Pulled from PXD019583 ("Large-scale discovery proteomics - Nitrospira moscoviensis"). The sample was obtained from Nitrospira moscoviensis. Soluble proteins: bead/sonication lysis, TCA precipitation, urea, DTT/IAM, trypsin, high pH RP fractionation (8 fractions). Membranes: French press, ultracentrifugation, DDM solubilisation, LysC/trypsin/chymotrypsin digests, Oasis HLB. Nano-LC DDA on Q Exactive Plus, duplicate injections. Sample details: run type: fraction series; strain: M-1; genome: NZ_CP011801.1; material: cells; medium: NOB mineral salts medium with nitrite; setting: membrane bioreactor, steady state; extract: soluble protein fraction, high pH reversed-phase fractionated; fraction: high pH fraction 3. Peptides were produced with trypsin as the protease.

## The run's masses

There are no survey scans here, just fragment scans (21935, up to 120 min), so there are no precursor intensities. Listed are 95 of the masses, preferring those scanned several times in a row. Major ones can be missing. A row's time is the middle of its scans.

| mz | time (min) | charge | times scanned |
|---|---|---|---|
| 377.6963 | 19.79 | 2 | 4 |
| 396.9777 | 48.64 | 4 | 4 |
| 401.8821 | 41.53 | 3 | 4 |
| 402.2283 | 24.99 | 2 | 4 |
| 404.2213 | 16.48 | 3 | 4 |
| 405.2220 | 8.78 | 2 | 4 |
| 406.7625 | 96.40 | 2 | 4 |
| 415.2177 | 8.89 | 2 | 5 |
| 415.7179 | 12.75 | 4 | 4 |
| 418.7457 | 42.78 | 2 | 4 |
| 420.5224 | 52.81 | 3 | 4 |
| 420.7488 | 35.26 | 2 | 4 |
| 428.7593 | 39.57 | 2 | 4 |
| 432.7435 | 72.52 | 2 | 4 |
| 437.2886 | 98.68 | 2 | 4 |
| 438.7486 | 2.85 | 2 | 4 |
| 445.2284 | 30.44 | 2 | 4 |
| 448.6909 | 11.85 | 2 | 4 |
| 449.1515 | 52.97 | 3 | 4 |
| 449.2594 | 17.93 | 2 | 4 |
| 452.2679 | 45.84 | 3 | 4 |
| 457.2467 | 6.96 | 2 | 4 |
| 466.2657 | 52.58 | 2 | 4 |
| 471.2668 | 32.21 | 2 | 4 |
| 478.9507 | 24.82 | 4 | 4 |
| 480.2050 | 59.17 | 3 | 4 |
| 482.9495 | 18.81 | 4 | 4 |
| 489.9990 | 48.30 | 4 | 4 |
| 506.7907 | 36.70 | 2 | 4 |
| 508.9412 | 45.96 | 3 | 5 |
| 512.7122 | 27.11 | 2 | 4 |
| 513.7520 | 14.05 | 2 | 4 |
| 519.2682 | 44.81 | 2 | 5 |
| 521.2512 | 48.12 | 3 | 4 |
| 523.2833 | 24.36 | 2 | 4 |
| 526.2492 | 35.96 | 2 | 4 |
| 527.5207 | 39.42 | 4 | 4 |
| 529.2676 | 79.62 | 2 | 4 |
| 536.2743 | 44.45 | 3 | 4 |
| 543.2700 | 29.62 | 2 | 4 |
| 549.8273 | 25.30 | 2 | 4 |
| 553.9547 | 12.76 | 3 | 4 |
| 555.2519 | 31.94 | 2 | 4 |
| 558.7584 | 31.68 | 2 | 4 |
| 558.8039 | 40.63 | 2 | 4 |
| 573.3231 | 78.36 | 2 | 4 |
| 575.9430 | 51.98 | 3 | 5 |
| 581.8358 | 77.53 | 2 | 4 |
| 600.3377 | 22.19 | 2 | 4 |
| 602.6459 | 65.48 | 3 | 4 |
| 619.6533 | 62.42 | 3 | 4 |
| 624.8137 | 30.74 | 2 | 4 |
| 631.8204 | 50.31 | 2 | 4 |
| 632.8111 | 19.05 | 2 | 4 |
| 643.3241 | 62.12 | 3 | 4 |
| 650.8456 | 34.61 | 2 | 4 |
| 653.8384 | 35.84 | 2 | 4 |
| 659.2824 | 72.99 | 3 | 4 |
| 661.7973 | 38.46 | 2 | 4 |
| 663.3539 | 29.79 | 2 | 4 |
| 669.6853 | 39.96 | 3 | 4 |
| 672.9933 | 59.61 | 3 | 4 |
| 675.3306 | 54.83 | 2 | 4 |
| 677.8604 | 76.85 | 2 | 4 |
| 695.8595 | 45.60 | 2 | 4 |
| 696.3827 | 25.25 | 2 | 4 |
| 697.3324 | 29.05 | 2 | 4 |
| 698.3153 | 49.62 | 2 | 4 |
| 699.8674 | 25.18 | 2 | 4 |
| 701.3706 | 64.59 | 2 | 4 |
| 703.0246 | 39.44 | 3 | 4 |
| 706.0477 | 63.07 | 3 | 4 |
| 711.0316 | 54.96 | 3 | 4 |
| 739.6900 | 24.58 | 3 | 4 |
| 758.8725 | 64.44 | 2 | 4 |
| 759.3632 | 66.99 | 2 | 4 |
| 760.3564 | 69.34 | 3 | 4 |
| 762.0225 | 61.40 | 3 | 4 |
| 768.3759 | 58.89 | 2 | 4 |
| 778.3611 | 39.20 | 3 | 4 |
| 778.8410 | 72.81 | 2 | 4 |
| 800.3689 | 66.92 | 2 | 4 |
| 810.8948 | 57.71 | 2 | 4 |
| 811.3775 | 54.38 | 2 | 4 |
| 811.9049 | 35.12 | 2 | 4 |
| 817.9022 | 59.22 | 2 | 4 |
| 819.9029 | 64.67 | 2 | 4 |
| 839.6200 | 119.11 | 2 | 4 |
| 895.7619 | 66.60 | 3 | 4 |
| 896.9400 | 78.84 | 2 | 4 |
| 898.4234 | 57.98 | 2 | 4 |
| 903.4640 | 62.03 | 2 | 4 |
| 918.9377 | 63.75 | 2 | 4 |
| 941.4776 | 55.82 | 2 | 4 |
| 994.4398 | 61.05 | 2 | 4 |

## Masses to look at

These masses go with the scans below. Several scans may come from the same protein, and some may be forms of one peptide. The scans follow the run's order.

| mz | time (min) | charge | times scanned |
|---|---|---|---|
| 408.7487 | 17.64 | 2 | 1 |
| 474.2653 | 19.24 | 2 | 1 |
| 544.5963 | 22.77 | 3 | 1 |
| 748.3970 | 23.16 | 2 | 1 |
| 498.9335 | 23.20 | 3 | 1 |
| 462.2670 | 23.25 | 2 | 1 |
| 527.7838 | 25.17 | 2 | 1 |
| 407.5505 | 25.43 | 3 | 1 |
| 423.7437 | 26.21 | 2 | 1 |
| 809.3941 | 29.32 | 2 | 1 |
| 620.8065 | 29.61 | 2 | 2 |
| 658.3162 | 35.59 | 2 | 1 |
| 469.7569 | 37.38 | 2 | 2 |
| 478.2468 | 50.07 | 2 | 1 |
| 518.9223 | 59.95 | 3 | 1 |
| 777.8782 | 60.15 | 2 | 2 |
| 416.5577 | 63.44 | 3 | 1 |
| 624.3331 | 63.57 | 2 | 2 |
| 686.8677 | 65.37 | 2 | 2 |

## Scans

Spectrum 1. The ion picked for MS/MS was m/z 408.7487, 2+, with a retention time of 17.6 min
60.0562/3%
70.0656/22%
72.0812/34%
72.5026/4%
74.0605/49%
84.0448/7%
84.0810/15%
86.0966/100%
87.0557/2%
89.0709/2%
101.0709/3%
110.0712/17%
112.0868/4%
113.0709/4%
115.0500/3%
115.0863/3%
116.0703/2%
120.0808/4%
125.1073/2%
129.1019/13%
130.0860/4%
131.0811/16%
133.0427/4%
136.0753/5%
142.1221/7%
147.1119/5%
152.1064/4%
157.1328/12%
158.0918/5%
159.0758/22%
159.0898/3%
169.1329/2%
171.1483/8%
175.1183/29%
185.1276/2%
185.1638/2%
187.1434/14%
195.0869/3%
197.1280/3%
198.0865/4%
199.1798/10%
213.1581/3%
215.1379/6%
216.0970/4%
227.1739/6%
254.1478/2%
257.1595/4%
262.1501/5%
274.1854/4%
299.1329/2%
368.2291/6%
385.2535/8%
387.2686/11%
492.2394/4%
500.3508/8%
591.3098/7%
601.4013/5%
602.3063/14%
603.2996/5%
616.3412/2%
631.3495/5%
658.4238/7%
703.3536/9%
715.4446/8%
Peak assignments: y1 = 175.1183 | y2 = 274.1854 | y3 = 387.2686 | y4 = 500.3508 | y5 = 601.4013 | y6 = 658.4238 | y7 = 715.4446 | b2 = 159.0758 | b3 = 216.0970 | y1-NH3 = 158.0918 | y2-NH3 = 257.1595 | b3-H2O = 198.0865 | b4-H2O = 299.1329 | a1 = 74.0605 | a2 = 131.0811 | int. GG-CO = 87.0557 | int. GG = 115.0500 | int. IV-CO = 185.1638 | int. TI-CO = 187.1434 | int. TI-H2O = 197.1280 | int. II-CO = 199.1798 | int. IV = 213.1581 | int. TI = 215.1379 | int. II = 227.1739 | imm V = 72.0812 | imm L/I = 86.0966 | imm R-NH3 = 112.0868
Top hit: TGGTIIVR 99%

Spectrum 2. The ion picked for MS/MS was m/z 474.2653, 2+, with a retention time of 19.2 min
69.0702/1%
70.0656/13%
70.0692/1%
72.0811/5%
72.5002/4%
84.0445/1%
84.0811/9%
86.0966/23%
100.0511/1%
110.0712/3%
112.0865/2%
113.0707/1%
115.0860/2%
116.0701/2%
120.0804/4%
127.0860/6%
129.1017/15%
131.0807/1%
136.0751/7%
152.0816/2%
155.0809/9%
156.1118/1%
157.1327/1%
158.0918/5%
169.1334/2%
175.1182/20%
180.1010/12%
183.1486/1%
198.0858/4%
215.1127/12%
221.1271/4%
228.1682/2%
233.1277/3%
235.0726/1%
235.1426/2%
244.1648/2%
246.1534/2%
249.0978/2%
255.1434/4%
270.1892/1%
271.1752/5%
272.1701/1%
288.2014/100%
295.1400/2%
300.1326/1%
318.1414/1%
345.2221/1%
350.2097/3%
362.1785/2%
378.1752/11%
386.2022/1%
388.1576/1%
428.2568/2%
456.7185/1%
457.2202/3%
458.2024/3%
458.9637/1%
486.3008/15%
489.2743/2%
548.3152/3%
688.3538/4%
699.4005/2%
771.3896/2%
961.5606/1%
Peak assignments: no assignments
Top hit: no reliable match

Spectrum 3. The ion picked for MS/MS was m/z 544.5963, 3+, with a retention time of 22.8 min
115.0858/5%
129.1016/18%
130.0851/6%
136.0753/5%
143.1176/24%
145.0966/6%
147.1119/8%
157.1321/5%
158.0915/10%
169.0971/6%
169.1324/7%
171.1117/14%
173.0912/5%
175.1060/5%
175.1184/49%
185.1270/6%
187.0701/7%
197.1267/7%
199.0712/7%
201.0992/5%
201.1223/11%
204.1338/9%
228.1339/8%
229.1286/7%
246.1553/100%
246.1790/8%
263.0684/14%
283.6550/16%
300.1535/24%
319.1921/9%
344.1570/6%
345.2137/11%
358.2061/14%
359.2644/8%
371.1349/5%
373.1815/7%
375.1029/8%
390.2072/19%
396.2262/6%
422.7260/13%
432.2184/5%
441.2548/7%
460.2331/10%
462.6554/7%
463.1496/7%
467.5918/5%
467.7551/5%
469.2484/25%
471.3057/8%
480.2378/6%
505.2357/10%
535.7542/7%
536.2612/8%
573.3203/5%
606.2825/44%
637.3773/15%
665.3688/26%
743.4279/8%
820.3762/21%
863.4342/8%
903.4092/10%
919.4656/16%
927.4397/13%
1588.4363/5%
Peak assignments: y1 = 175.1184 | y3 = 390.2072 | y4 = 505.2357 | y5 = 606.2825 | y7 = 820.3762 | b5 = 469.2484 | b6²⁺ = 283.6550 | b7 = 665.3688 | b9 = 927.4397 | y1-NH3 = 158.0915 | y3-NH3 = 373.1815 | y8-CH4SO = 903.4092 | b9-CH4SO = 863.4342 | a5 = 441.2548 | a7 = 637.3773
Top hit: GSRPAPVM[Oxidation]DVTDQSR 99%

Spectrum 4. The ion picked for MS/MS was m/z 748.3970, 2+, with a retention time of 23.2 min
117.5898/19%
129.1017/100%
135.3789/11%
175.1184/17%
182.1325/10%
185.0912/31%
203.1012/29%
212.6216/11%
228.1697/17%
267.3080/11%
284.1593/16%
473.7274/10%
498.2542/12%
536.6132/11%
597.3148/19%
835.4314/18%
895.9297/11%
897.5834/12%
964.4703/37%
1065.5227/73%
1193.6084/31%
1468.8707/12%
Peak assignments: y1 = 175.1184 | y6 = 835.4314 | y7 = 964.4703 | y8 = 1065.5227 | y9 = 1193.6084 | y9²⁺ = 597.3148 | b2 = 203.1012 | y7-H2O²⁺ = 473.7274 | b2-H2O = 185.0912 | b3-H2O = 284.1593 | int. VK = 228.1697
Top hit: TTVKTEYQQQLR selected as M+1 99%

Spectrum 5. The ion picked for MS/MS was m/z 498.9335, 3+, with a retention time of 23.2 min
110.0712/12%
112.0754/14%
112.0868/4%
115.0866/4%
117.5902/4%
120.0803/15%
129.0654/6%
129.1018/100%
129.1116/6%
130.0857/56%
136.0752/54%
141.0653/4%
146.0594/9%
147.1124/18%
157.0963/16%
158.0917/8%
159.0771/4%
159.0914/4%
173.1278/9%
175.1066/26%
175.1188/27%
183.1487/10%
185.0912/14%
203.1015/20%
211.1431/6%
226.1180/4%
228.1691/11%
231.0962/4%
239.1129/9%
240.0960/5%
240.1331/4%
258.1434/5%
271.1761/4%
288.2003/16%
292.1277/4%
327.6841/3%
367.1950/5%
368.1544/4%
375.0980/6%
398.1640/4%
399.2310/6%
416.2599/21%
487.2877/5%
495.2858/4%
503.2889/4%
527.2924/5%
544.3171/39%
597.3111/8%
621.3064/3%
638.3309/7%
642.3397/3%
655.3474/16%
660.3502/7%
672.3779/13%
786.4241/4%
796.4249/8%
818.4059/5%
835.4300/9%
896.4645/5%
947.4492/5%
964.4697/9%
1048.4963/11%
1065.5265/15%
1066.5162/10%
Peak assignments: y1 = 175.1188 | y2 = 288.2003 | y3 = 416.2599 | y4 = 544.3171 | y5 = 672.3779 | y6 = 835.4300 | y7 = 964.4697 | y8 = 1065.5265 | y9²⁺ = 597.3111 | b2 = 203.1015 | b6 = 660.3502 | y1-NH3 = 158.0917 | y2-NH3 = 271.1761 | y3-NH3 = 399.2310 | y4-NH3 = 527.2924 | y5-NH3 = 655.3474 | y6-NH3 = 818.4059 | y7-NH3 = 947.4492 | y8-NH3 = 1048.4963 | y10-NH3²⁺ = 638.3309 | b2-H2O = 185.0912 | b6-H2O = 642.3397 | a2 = 175.1066 | int. VK = 228.1691 | int. TE = 231.0962 | int. YQ = 292.1277 | imm R-NH3 = 112.0868 | imm R = 129.1116 | imm Y = 136.0752
Top hit: TTVKTEYQQQLR 99%

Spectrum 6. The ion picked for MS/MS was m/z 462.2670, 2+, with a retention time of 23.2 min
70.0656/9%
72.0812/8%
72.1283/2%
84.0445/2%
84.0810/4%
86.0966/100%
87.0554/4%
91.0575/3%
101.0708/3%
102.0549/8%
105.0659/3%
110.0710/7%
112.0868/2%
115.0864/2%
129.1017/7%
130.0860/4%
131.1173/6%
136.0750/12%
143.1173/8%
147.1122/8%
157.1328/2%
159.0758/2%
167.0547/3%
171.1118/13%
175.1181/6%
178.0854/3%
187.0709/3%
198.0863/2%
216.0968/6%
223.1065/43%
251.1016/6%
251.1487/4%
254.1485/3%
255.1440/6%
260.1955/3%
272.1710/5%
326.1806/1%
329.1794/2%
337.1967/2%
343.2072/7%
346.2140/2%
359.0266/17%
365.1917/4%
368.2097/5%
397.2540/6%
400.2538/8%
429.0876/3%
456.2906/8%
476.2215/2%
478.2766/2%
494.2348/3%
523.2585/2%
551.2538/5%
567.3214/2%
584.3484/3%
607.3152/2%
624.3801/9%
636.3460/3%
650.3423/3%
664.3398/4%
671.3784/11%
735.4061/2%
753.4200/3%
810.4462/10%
Peak assignments: y1 = 147.1122 | y2 = 260.1955 | y3 = 397.2540 | y6 = 624.3801 | y7 = 753.4200 | y8 = 810.4462 | b2 = 171.1118 | b7 = 664.3398 | y1-H2O = 129.1017 | y1-NH3 = 130.0860 | y7-H2O = 735.4061 | y7-H2O²⁺ = 368.2097 | a2 = 143.1173 | a7 = 636.3460 | int. GE-CO = 159.0758 | int. GE = 187.0709 | int. LH = 251.1487 | int. GGLH = 365.1917 | imm E-H2O = 84.0445 | imm K-NH3 = 84.0810 | imm L/I = 86.0966 | imm E = 102.0549 | imm H = 110.0710
Top hit: LGEGGLHIK 99%
Another precursor seems to contribute: SYSQLAPR (2+, m/z 461.24): y1 = 175.1181 | b2 = 251.1016 | y2 = 272.1710 | y3 = 343.2072 | y4 = 456.2906 | y5 = 584.3484 | y6 = 671.3784

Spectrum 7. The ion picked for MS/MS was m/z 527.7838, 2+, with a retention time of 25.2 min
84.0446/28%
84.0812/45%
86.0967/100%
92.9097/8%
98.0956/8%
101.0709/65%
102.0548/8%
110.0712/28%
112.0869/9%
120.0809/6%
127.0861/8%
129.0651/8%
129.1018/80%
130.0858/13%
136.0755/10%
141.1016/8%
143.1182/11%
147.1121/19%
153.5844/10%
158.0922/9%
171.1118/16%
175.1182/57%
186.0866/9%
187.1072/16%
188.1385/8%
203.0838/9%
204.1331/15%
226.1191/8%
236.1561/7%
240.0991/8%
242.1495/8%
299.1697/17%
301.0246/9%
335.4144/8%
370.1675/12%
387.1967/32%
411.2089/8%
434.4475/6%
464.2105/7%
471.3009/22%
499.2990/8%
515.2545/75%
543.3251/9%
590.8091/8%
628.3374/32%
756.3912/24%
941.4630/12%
Peak assignments: y1 = 175.1182 | y3 = 387.1967 | y5 = 515.2545 | y6 = 628.3374 | y7 = 756.3912 | b2 = 171.1118 | b3 = 299.1697 | y1-NH3 = 158.0922 | y3-NH3 = 370.1675 | a2 = 143.1182 | int. GA = 129.0651 | int. GQ = 186.0866 | int. GAP = 226.1191 | int. QL = 242.1495 | imm Q-NH3 = 84.0446 | imm L/I = 86.0967 | imm Q = 101.0709 | imm R-NH3 = 112.0869
Top hit: LGQQLGAPDR 99%

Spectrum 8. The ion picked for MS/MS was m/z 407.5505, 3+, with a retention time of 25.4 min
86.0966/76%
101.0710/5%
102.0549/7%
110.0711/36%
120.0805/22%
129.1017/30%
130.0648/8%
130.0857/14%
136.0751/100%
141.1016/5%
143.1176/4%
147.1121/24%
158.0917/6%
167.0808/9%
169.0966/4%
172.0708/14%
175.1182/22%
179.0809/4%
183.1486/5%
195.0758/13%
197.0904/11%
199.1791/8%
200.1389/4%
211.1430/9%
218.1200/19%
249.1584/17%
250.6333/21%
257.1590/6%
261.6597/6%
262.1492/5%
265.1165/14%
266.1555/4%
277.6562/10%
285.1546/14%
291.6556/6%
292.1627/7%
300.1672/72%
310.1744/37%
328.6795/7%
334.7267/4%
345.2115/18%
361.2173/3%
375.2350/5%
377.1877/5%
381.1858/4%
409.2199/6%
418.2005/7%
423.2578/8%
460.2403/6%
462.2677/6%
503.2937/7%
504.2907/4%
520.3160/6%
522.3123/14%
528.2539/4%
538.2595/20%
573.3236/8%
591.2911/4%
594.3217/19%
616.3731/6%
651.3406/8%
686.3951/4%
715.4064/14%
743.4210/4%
Peak assignments: y1 = 147.1121 | y2 = 310.1744 | y3 = 423.2578 | y5 = 594.3217 | b3 = 381.1858 | b4 = 528.2539 | y1-H2O = 129.1017 | y1-NH3 = 130.0857 | y2-H2O = 292.1627 | int. GNI = 285.1546 | imm L/I = 86.0966 | imm H = 110.0711 | imm F = 120.0805 | imm Y = 136.0751
Top hit: HKDFVGNIYK 99%

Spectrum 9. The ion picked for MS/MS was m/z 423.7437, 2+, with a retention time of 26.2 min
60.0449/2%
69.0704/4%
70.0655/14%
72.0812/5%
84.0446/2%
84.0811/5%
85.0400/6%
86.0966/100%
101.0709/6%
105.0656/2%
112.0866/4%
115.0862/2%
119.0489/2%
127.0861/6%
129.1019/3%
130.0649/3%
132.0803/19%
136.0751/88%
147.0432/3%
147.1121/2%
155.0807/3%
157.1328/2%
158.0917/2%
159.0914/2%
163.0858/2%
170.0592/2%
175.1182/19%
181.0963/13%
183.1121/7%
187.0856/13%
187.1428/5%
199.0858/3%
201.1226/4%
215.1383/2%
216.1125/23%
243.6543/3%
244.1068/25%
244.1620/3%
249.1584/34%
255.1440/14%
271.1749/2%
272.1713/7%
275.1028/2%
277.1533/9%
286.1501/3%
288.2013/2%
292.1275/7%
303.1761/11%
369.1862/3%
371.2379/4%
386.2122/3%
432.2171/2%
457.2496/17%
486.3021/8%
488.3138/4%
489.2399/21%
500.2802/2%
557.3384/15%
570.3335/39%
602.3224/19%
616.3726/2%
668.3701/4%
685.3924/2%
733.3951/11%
Peak assignments: y1 = 175.1182 | y2 = 272.1713 | y3 = 386.2122 | y4 = 457.2496 | y5 = 570.3335 | y6 = 733.3951 | b2 = 277.1533 | y1-NH3 = 158.0917 | y2-NH3 = 255.1440 | y3-NH3 = 369.1862 | a2 = 249.1584 | imm P = 70.0655 | imm L/I = 86.0966 | imm R-NH3 = 112.0866 | imm Y = 136.0751
Top hit: IYLANPR 99%

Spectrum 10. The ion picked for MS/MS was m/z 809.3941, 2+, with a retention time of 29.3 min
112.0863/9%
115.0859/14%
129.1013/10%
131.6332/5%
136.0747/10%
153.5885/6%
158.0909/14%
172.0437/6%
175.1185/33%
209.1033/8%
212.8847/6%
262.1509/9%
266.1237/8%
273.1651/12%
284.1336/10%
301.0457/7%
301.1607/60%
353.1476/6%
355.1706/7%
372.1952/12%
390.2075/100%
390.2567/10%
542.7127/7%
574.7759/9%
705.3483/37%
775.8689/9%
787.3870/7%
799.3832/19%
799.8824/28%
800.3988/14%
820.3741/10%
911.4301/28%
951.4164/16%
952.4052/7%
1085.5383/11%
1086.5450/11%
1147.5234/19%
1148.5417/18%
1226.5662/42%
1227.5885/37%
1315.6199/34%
Peak assignments: y1 = 175.1185 | y2 = 262.1509 | y3 = 390.2075 | y6 = 705.3483 | y7 = 820.3741 | y8 = 951.4164 | y10 = 1147.5234 | y12 = 1315.6199 | b3 = 301.1607 | b9 = 911.4301 | b12 = 1226.5662 | y1-NH3 = 158.0909 | y3-H2O = 372.1952 | b3-NH3 = 284.1336 | a3 = 273.1651 | p-H2O²⁺ = 799.3832 | p-NH3²⁺ = 799.8824 | imm R-NH3 = 112.0863
Top hit: GSRPAPVMDVTDQSR selected as M+2 99%

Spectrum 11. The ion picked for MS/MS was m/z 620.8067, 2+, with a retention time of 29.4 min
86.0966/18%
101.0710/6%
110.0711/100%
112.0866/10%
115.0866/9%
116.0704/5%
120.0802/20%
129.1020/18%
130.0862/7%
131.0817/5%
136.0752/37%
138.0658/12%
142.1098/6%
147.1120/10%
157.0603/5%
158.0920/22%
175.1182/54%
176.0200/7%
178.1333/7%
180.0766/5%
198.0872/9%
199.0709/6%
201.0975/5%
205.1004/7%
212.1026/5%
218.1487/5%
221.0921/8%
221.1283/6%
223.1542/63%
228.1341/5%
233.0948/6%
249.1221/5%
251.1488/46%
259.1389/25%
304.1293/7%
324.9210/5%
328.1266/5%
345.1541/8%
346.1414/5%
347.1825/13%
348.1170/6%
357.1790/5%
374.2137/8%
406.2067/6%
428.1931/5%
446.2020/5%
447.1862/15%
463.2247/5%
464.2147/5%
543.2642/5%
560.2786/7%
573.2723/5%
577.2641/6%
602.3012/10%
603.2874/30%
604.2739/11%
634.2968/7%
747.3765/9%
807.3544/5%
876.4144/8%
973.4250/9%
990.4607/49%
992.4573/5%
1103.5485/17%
Peak assignments: y1 = 175.1182 | y3 = 374.2137 | y5 = 634.2968 | y6 = 747.3765 | y7 = 876.4144 | y8 = 990.4607 | y9 = 1103.5485 | b2 = 251.1488 | y1-NH3 = 158.0920 | y8-NH3 = 973.4250 | y9-H2O²⁺ = 543.2642 | b3-H2O = 347.1825 | a2 = 223.1542 | int. LN = 228.1341 | imm L/I = 86.0966 | imm Q = 101.0710 | imm H = 110.0711 | imm R-NH3 = 112.0866
Top hit: HLNELMEQAR 99%

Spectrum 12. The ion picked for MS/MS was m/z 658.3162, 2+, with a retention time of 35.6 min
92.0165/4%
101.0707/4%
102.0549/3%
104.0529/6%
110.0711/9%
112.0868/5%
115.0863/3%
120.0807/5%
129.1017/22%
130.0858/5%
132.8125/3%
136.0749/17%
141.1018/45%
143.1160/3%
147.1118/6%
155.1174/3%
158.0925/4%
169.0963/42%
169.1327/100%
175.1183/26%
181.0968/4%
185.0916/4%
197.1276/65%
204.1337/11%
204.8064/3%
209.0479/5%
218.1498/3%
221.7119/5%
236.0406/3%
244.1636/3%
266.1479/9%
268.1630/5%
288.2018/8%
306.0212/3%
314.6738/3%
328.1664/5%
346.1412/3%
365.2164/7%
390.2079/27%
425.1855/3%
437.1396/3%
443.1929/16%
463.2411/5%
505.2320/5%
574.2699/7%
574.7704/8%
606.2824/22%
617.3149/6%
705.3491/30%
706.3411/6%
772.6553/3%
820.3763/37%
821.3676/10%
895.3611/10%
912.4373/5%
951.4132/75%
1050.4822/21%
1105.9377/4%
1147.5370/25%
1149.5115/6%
Relative to scan 3, the neutral mass is about 316.15 Da lighter. The peaks in common include scan 3's y1, y3, y4, y5 and y7.
Peak assignments: y1 = 175.1183 | y3 = 390.2079 | y4 = 505.2320 | y5 = 606.2824 | y6 = 705.3491 | y7 = 820.3763 | y8 = 951.4132 | y9 = 1050.4822 | y10 = 1147.5370 | y10²⁺ = 574.2699 | b2 = 169.0963 | b3 = 266.1479 | b4 = 365.2164 | y1-NH3 = 158.0925 | a2 = 141.1018 | int. PV-CO = 169.1327 | int. PV = 197.1276 | int. APV = 268.1630 | int. PVM = 328.1664 | int. VMD = 346.1412 | int. PVMD = 443.1929 | imm Q = 101.0707 | imm M = 104.0529 | imm R-NH3 = 112.0868 | y10²⁺ M+1 = 574.7704
Top hit: PAPVMDVTDQSR 99%

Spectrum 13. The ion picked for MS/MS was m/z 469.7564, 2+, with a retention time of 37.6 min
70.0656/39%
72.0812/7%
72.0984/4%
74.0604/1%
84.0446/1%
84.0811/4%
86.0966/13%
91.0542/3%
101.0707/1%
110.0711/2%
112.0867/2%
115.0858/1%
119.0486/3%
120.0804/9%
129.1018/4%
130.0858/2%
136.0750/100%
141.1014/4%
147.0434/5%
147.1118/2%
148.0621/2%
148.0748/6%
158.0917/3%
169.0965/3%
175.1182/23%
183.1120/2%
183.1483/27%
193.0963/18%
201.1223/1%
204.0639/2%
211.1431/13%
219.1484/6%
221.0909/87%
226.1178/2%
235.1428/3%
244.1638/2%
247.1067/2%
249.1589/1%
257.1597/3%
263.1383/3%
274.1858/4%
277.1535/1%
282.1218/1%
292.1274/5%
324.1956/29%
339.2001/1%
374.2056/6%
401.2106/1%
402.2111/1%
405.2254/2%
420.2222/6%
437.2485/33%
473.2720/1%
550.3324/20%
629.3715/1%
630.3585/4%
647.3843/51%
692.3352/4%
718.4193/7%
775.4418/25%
Peak assignments: y1 = 175.1182 | y2 = 274.1858 | y3 = 437.2485 | y4 = 550.3324 | y5 = 647.3843 | y5²⁺ = 324.1956 | y6 = 718.4193 | y7 = 775.4418 | b2 = 221.0909 | b3 = 292.1274 | y1-NH3 = 158.0917 | y2-NH3 = 257.1597 | y3-NH3 = 420.2222 | y5-NH3 = 630.3585 | a2 = 193.0963 | int. AP-CO = 141.1014 | int. AP = 169.0965 | int. PI-CO = 183.1483 | int. PI = 211.1431 | int. GAP = 226.1178 | int. YV-CO = 235.1428 | int. IY-CO = 249.1589 | int. YV = 263.1383 | int. IY = 277.1535 | int. GAPI = 339.2001 | int. PIY = 374.2056 | int. PIYV = 473.2720 | imm P = 70.0656 | imm V = 72.0812 | imm L/I = 86.0966 | imm R-NH3 = 112.0867 | imm Y = 136.0750
Top hit: YGAPIYVR 99%

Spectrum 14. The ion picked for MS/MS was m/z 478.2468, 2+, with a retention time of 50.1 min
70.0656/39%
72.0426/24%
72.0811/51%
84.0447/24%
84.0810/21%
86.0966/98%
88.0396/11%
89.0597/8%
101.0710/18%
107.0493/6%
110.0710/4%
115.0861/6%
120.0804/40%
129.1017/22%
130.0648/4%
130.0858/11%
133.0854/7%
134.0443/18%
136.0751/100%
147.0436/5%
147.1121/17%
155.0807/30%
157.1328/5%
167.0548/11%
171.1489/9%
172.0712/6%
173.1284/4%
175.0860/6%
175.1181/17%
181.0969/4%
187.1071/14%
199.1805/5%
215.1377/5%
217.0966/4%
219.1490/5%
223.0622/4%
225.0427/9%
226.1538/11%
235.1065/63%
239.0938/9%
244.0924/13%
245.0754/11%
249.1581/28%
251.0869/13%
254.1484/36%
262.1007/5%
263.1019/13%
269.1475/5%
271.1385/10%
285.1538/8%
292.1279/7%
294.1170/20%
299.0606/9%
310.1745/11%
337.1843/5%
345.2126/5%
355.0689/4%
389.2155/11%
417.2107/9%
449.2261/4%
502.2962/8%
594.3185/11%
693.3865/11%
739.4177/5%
Relative to scan 8, the neutral mass is about 265.15 Da lighter. Shared peaks include scan 8's y1, y2 and y5. Shifted by that mass: scan 8's b4 to 263.1019 (b2 here).
Peak assignments: y1 = 147.1121 | y2 = 310.1745 | y5 = 594.3185 | y6 = 693.3865 | b2 = 263.1019 | y1-H2O = 129.1017 | y1-NH3 = 130.0858 | a1 = 88.0396 | a2 = 235.1065 | int. GN = 172.0712 | int. VGN = 271.1385 | int. GNI = 285.1538 | imm V = 72.0811 | imm K-NH3 = 84.0810 | imm L/I = 86.0966 | imm F = 120.0804 | imm Y = 136.0751
Top hit: DFVGNIYK 95%

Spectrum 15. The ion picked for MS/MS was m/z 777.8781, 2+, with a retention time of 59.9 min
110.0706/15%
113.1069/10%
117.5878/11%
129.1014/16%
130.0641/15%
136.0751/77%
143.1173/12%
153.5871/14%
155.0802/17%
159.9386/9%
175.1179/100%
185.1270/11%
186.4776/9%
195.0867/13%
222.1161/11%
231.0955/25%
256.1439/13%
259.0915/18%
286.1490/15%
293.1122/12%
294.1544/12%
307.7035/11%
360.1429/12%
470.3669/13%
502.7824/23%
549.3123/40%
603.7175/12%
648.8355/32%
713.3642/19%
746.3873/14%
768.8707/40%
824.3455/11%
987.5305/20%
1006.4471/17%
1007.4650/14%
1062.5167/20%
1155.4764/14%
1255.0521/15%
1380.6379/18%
Peak assignments: y1 = 175.1179 | y4 = 549.3123 | y8²⁺ = 502.7824 | y10²⁺ = 648.8355 | y11²⁺ = 713.3642 | b2 = 259.0915 | b8 = 1006.4471 | b11 = 1380.6379 | y2-NH3 = 286.1490 | y8-NH3 = 987.5305 | a2 = 231.0955 | p-H2O²⁺ = 768.8707 | int. AI = 185.1270 | int. EY = 293.1122 | imm Y = 136.0751
Top hit: EEYEAIRDFVQR 90%

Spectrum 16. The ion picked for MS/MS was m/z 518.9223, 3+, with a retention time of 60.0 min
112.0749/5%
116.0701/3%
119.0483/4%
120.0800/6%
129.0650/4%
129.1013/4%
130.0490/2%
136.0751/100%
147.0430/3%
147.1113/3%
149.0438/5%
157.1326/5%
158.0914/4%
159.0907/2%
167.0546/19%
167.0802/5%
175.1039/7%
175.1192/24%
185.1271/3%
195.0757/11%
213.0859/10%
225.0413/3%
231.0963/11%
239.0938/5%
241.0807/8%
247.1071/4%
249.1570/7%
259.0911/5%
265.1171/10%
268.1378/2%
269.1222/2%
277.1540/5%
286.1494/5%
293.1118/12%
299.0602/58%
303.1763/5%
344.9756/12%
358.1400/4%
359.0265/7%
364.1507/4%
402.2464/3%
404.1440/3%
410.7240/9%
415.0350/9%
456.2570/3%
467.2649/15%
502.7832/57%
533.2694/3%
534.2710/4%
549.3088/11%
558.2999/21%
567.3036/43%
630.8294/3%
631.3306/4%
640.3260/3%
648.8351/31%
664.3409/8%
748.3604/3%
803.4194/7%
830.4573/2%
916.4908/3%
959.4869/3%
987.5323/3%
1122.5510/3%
Same neutral mass as scan 15, at another charge and at about the same time. Recurring here: scan 15's b2, y1, y4, y8²⁺ and y10²⁺.
Peak assignments: y1 = 175.1192 | y2 = 303.1763 | y3 = 402.2464 | y4 = 549.3088 | y5 = 664.3409 | y6²⁺ = 410.7240 | y7²⁺ = 467.2649 | y8²⁺ = 502.7832 | y9²⁺ = 567.3036 | y10²⁺ = 648.8351 | b2 = 259.0911 | y1-NH3 = 158.0914 | y2-NH3 = 286.1494 | y6-NH3 = 803.4194 | y7-NH3 = 916.4908 | y8-NH3 = 987.5323 | y9-H2O²⁺ = 558.2999 | y10-NH3²⁺ = 640.3260 | b2-H2O = 241.0807 | b3-H2O = 404.1440 | a2 = 231.0963 | int. AI-CO = 157.1326 | int. AI = 185.1271 | int. EY-CO = 265.1171 | int. EY = 293.1118 | int. YEA = 364.1507 | int. AIRD = 456.2570 | imm F = 120.0800 | imm Y = 136.0751
Top hit: EEYEAIRDFVQR 99%

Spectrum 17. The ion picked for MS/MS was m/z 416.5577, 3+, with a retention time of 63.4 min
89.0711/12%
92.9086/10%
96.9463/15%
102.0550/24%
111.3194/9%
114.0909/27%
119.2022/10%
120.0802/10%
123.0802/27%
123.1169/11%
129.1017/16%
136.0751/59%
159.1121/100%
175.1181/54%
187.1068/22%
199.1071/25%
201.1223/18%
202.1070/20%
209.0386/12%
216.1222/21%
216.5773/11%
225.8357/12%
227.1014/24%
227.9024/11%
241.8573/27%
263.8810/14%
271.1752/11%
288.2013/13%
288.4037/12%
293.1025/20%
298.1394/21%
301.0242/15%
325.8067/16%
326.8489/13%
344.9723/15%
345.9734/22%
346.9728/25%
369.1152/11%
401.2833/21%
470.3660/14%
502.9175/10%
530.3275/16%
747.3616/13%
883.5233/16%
Peak assignments: y1 = 175.1181 | y2 = 288.2013 | y3 = 401.2833 | y4 = 530.3275 | b2 = 187.1068 | y2-NH3 = 271.1752 | a2 = 159.1121 | int. PEA = 298.1394 | imm E = 102.0550 | imm Y = 136.0751
Top hit: SVPEAAYEILR 99%

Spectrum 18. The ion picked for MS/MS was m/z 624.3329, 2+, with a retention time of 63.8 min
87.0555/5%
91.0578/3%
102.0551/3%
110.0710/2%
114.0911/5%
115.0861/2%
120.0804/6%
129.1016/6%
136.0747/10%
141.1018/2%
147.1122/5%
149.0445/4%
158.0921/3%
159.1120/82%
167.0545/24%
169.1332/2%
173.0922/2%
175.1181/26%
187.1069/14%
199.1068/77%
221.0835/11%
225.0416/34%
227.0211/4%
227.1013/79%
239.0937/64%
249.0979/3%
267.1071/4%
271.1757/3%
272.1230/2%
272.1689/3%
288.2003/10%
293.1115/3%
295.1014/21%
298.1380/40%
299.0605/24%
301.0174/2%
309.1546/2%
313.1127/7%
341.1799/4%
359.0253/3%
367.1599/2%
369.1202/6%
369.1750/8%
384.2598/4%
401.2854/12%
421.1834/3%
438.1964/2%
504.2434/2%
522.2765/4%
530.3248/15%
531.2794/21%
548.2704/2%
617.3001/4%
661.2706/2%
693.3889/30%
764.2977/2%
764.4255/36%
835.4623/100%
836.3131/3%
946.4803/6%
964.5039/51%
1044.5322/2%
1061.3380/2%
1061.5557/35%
Same neutral mass as scan 17, in a different charge state and at about the same time. Recurring here: that scan's b2, y1, y2, y3 and y4.
Peak assignments: y1 = 175.1181 | y2 = 288.2003 | y3 = 401.2854 | y4 = 530.3248 | y5 = 693.3889 | y6 = 764.4255 | y7 = 835.4623 | y8 = 964.5039 | y9 = 1061.5557 | y9²⁺ = 531.2794 | b2 = 187.1069 | y1-NH3 = 158.0921 | y2-NH3 = 271.1757 | y3-NH3 = 384.2598 | y9-NH3 = 1044.5322 | y9-H2O²⁺ = 522.2765 | a2 = 159.1120 | int. PE-CO = 199.1068 | int. PE = 227.1013 | int. EAA = 272.1230 | int. YE = 293.1115 | int. PEA = 298.1380 | int. PEAA = 369.1750 | imm E = 102.0551 | imm Y = 136.0747
Top hit: SVPEAAYEILR 99%

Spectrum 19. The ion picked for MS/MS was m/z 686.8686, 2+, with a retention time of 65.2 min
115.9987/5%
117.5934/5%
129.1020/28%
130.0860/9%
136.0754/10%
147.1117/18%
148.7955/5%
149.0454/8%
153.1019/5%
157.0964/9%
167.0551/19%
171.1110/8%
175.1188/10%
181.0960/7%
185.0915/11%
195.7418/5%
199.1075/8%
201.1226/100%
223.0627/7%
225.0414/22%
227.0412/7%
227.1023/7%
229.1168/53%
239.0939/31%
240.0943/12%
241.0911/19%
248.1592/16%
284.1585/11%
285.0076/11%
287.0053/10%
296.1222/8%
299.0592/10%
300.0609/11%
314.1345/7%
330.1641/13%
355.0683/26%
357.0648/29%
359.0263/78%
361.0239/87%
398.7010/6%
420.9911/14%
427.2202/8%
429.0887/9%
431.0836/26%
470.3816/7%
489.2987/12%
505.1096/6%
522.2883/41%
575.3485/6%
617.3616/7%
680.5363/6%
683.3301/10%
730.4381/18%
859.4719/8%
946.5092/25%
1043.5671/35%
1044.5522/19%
Peak assignments: y1 = 147.1117 | y2 = 248.1592 | y4 = 489.2987 | y5 = 617.3616 | y6 = 730.4381 | y7 = 859.4719 | y8 = 946.5092 | y9 = 1043.5671 | y9²⁺ = 522.2883 | b2 = 229.1168 | b3 = 330.1641 | b4 = 427.2202 | y1-H2O = 129.1020 | y1-NH3 = 130.0860 | a2 = 201.1226 | int. PSE-H2O = 296.1222 | int. PSE = 314.1345 | int. PSELQQ = 683.3301
Top hit: DLTPSELQQLTK 99%

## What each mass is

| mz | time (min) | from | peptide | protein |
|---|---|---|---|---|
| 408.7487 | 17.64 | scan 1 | TGGTIIVR | Tetratricopeptide repeat protein (A0A0K2GBB6) |
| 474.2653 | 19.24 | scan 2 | unknown | - |
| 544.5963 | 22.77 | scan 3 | GSRPAPVM[Oxidation]DVTDQSR | HTH HARE-type domain-containing protein (A0A0K2G697) |
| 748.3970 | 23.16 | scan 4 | TTVKTEYQQQLR selected as M+1 | Uncharacterized protein (A0A0K2G9I3) |
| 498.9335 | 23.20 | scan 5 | TTVKTEYQQQLR | Uncharacterized protein (A0A0K2G9I3) |
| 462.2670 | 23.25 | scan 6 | LGEGGLHIK | HTH HARE-type domain-containing protein (A0A0K2G697) |
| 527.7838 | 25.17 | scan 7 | LGQQLGAPDR | Tetratricopeptide repeat protein (A0A0K2GBB6) |
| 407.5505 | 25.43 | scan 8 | HKDFVGNIYK | rng |
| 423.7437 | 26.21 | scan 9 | IYLANPR | ispH |
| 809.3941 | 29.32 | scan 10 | GSRPAPVMDVTDQSR selected as M+2 | HTH HARE-type domain-containing protein (A0A0K2G697) |
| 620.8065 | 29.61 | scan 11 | HLNELMEQAR | DUF948 domain-containing protein (A0A0K2GFT8) |
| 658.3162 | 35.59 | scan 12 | PAPVMDVTDQSR | HTH HARE-type domain-containing protein (A0A0K2G697) |
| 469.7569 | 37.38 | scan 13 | YGAPIYVR | ispH |
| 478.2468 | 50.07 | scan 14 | DFVGNIYK | rng |
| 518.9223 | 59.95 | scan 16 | EEYEAIRDFVQR | rng |
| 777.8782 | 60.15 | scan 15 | EEYEAIRDFVQR | rng |
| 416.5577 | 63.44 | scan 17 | SVPEAAYEILR | HTH HARE-type domain-containing protein (A0A0K2G697) |
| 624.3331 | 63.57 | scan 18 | SVPEAAYEILR | HTH HARE-type domain-containing protein (A0A0K2G697) |
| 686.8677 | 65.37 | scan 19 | DLTPSELQQLTK | Uncharacterized protein (A0A0K2G9I3) |

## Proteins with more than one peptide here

- Scans 1 and 7: 2 peptides of Tetratricopeptide repeat protein (NITMOv2_1818, A0A0K2GBB6). These scans cover residues 405-412 and 425-434 of its 479 residues.
- Scans 3, 6, 10, 12, 17 and 18: 4 peptides of HTH HARE-type domain-containing protein (NITMOv2_0042, A0A0K2G697). These scans cover residues 73-87, 100-110 and 125-133 of its 170 residues.
- Scans 4, 5 and 19: 2 peptides of Uncharacterized protein (NITMOv2_1184, A0A0K2G9I3). These scans cover residues 2-13 and 235-246 of its 277 residues.
- Scans 8, 14, 15 and 16: 3 peptides of Ribonuclease G (rng, A0A0K2G8M1). These scans cover residues 34-43 and 250-261 of its 502 residues.
- Scans 9 and 13: 2 peptides of 4-hydroxy-3-methylbut-2-enyl diphosphate reductase (ispH, A0A0K2G964). These scans cover residues 3-9 and 29-36 of its 313 residues.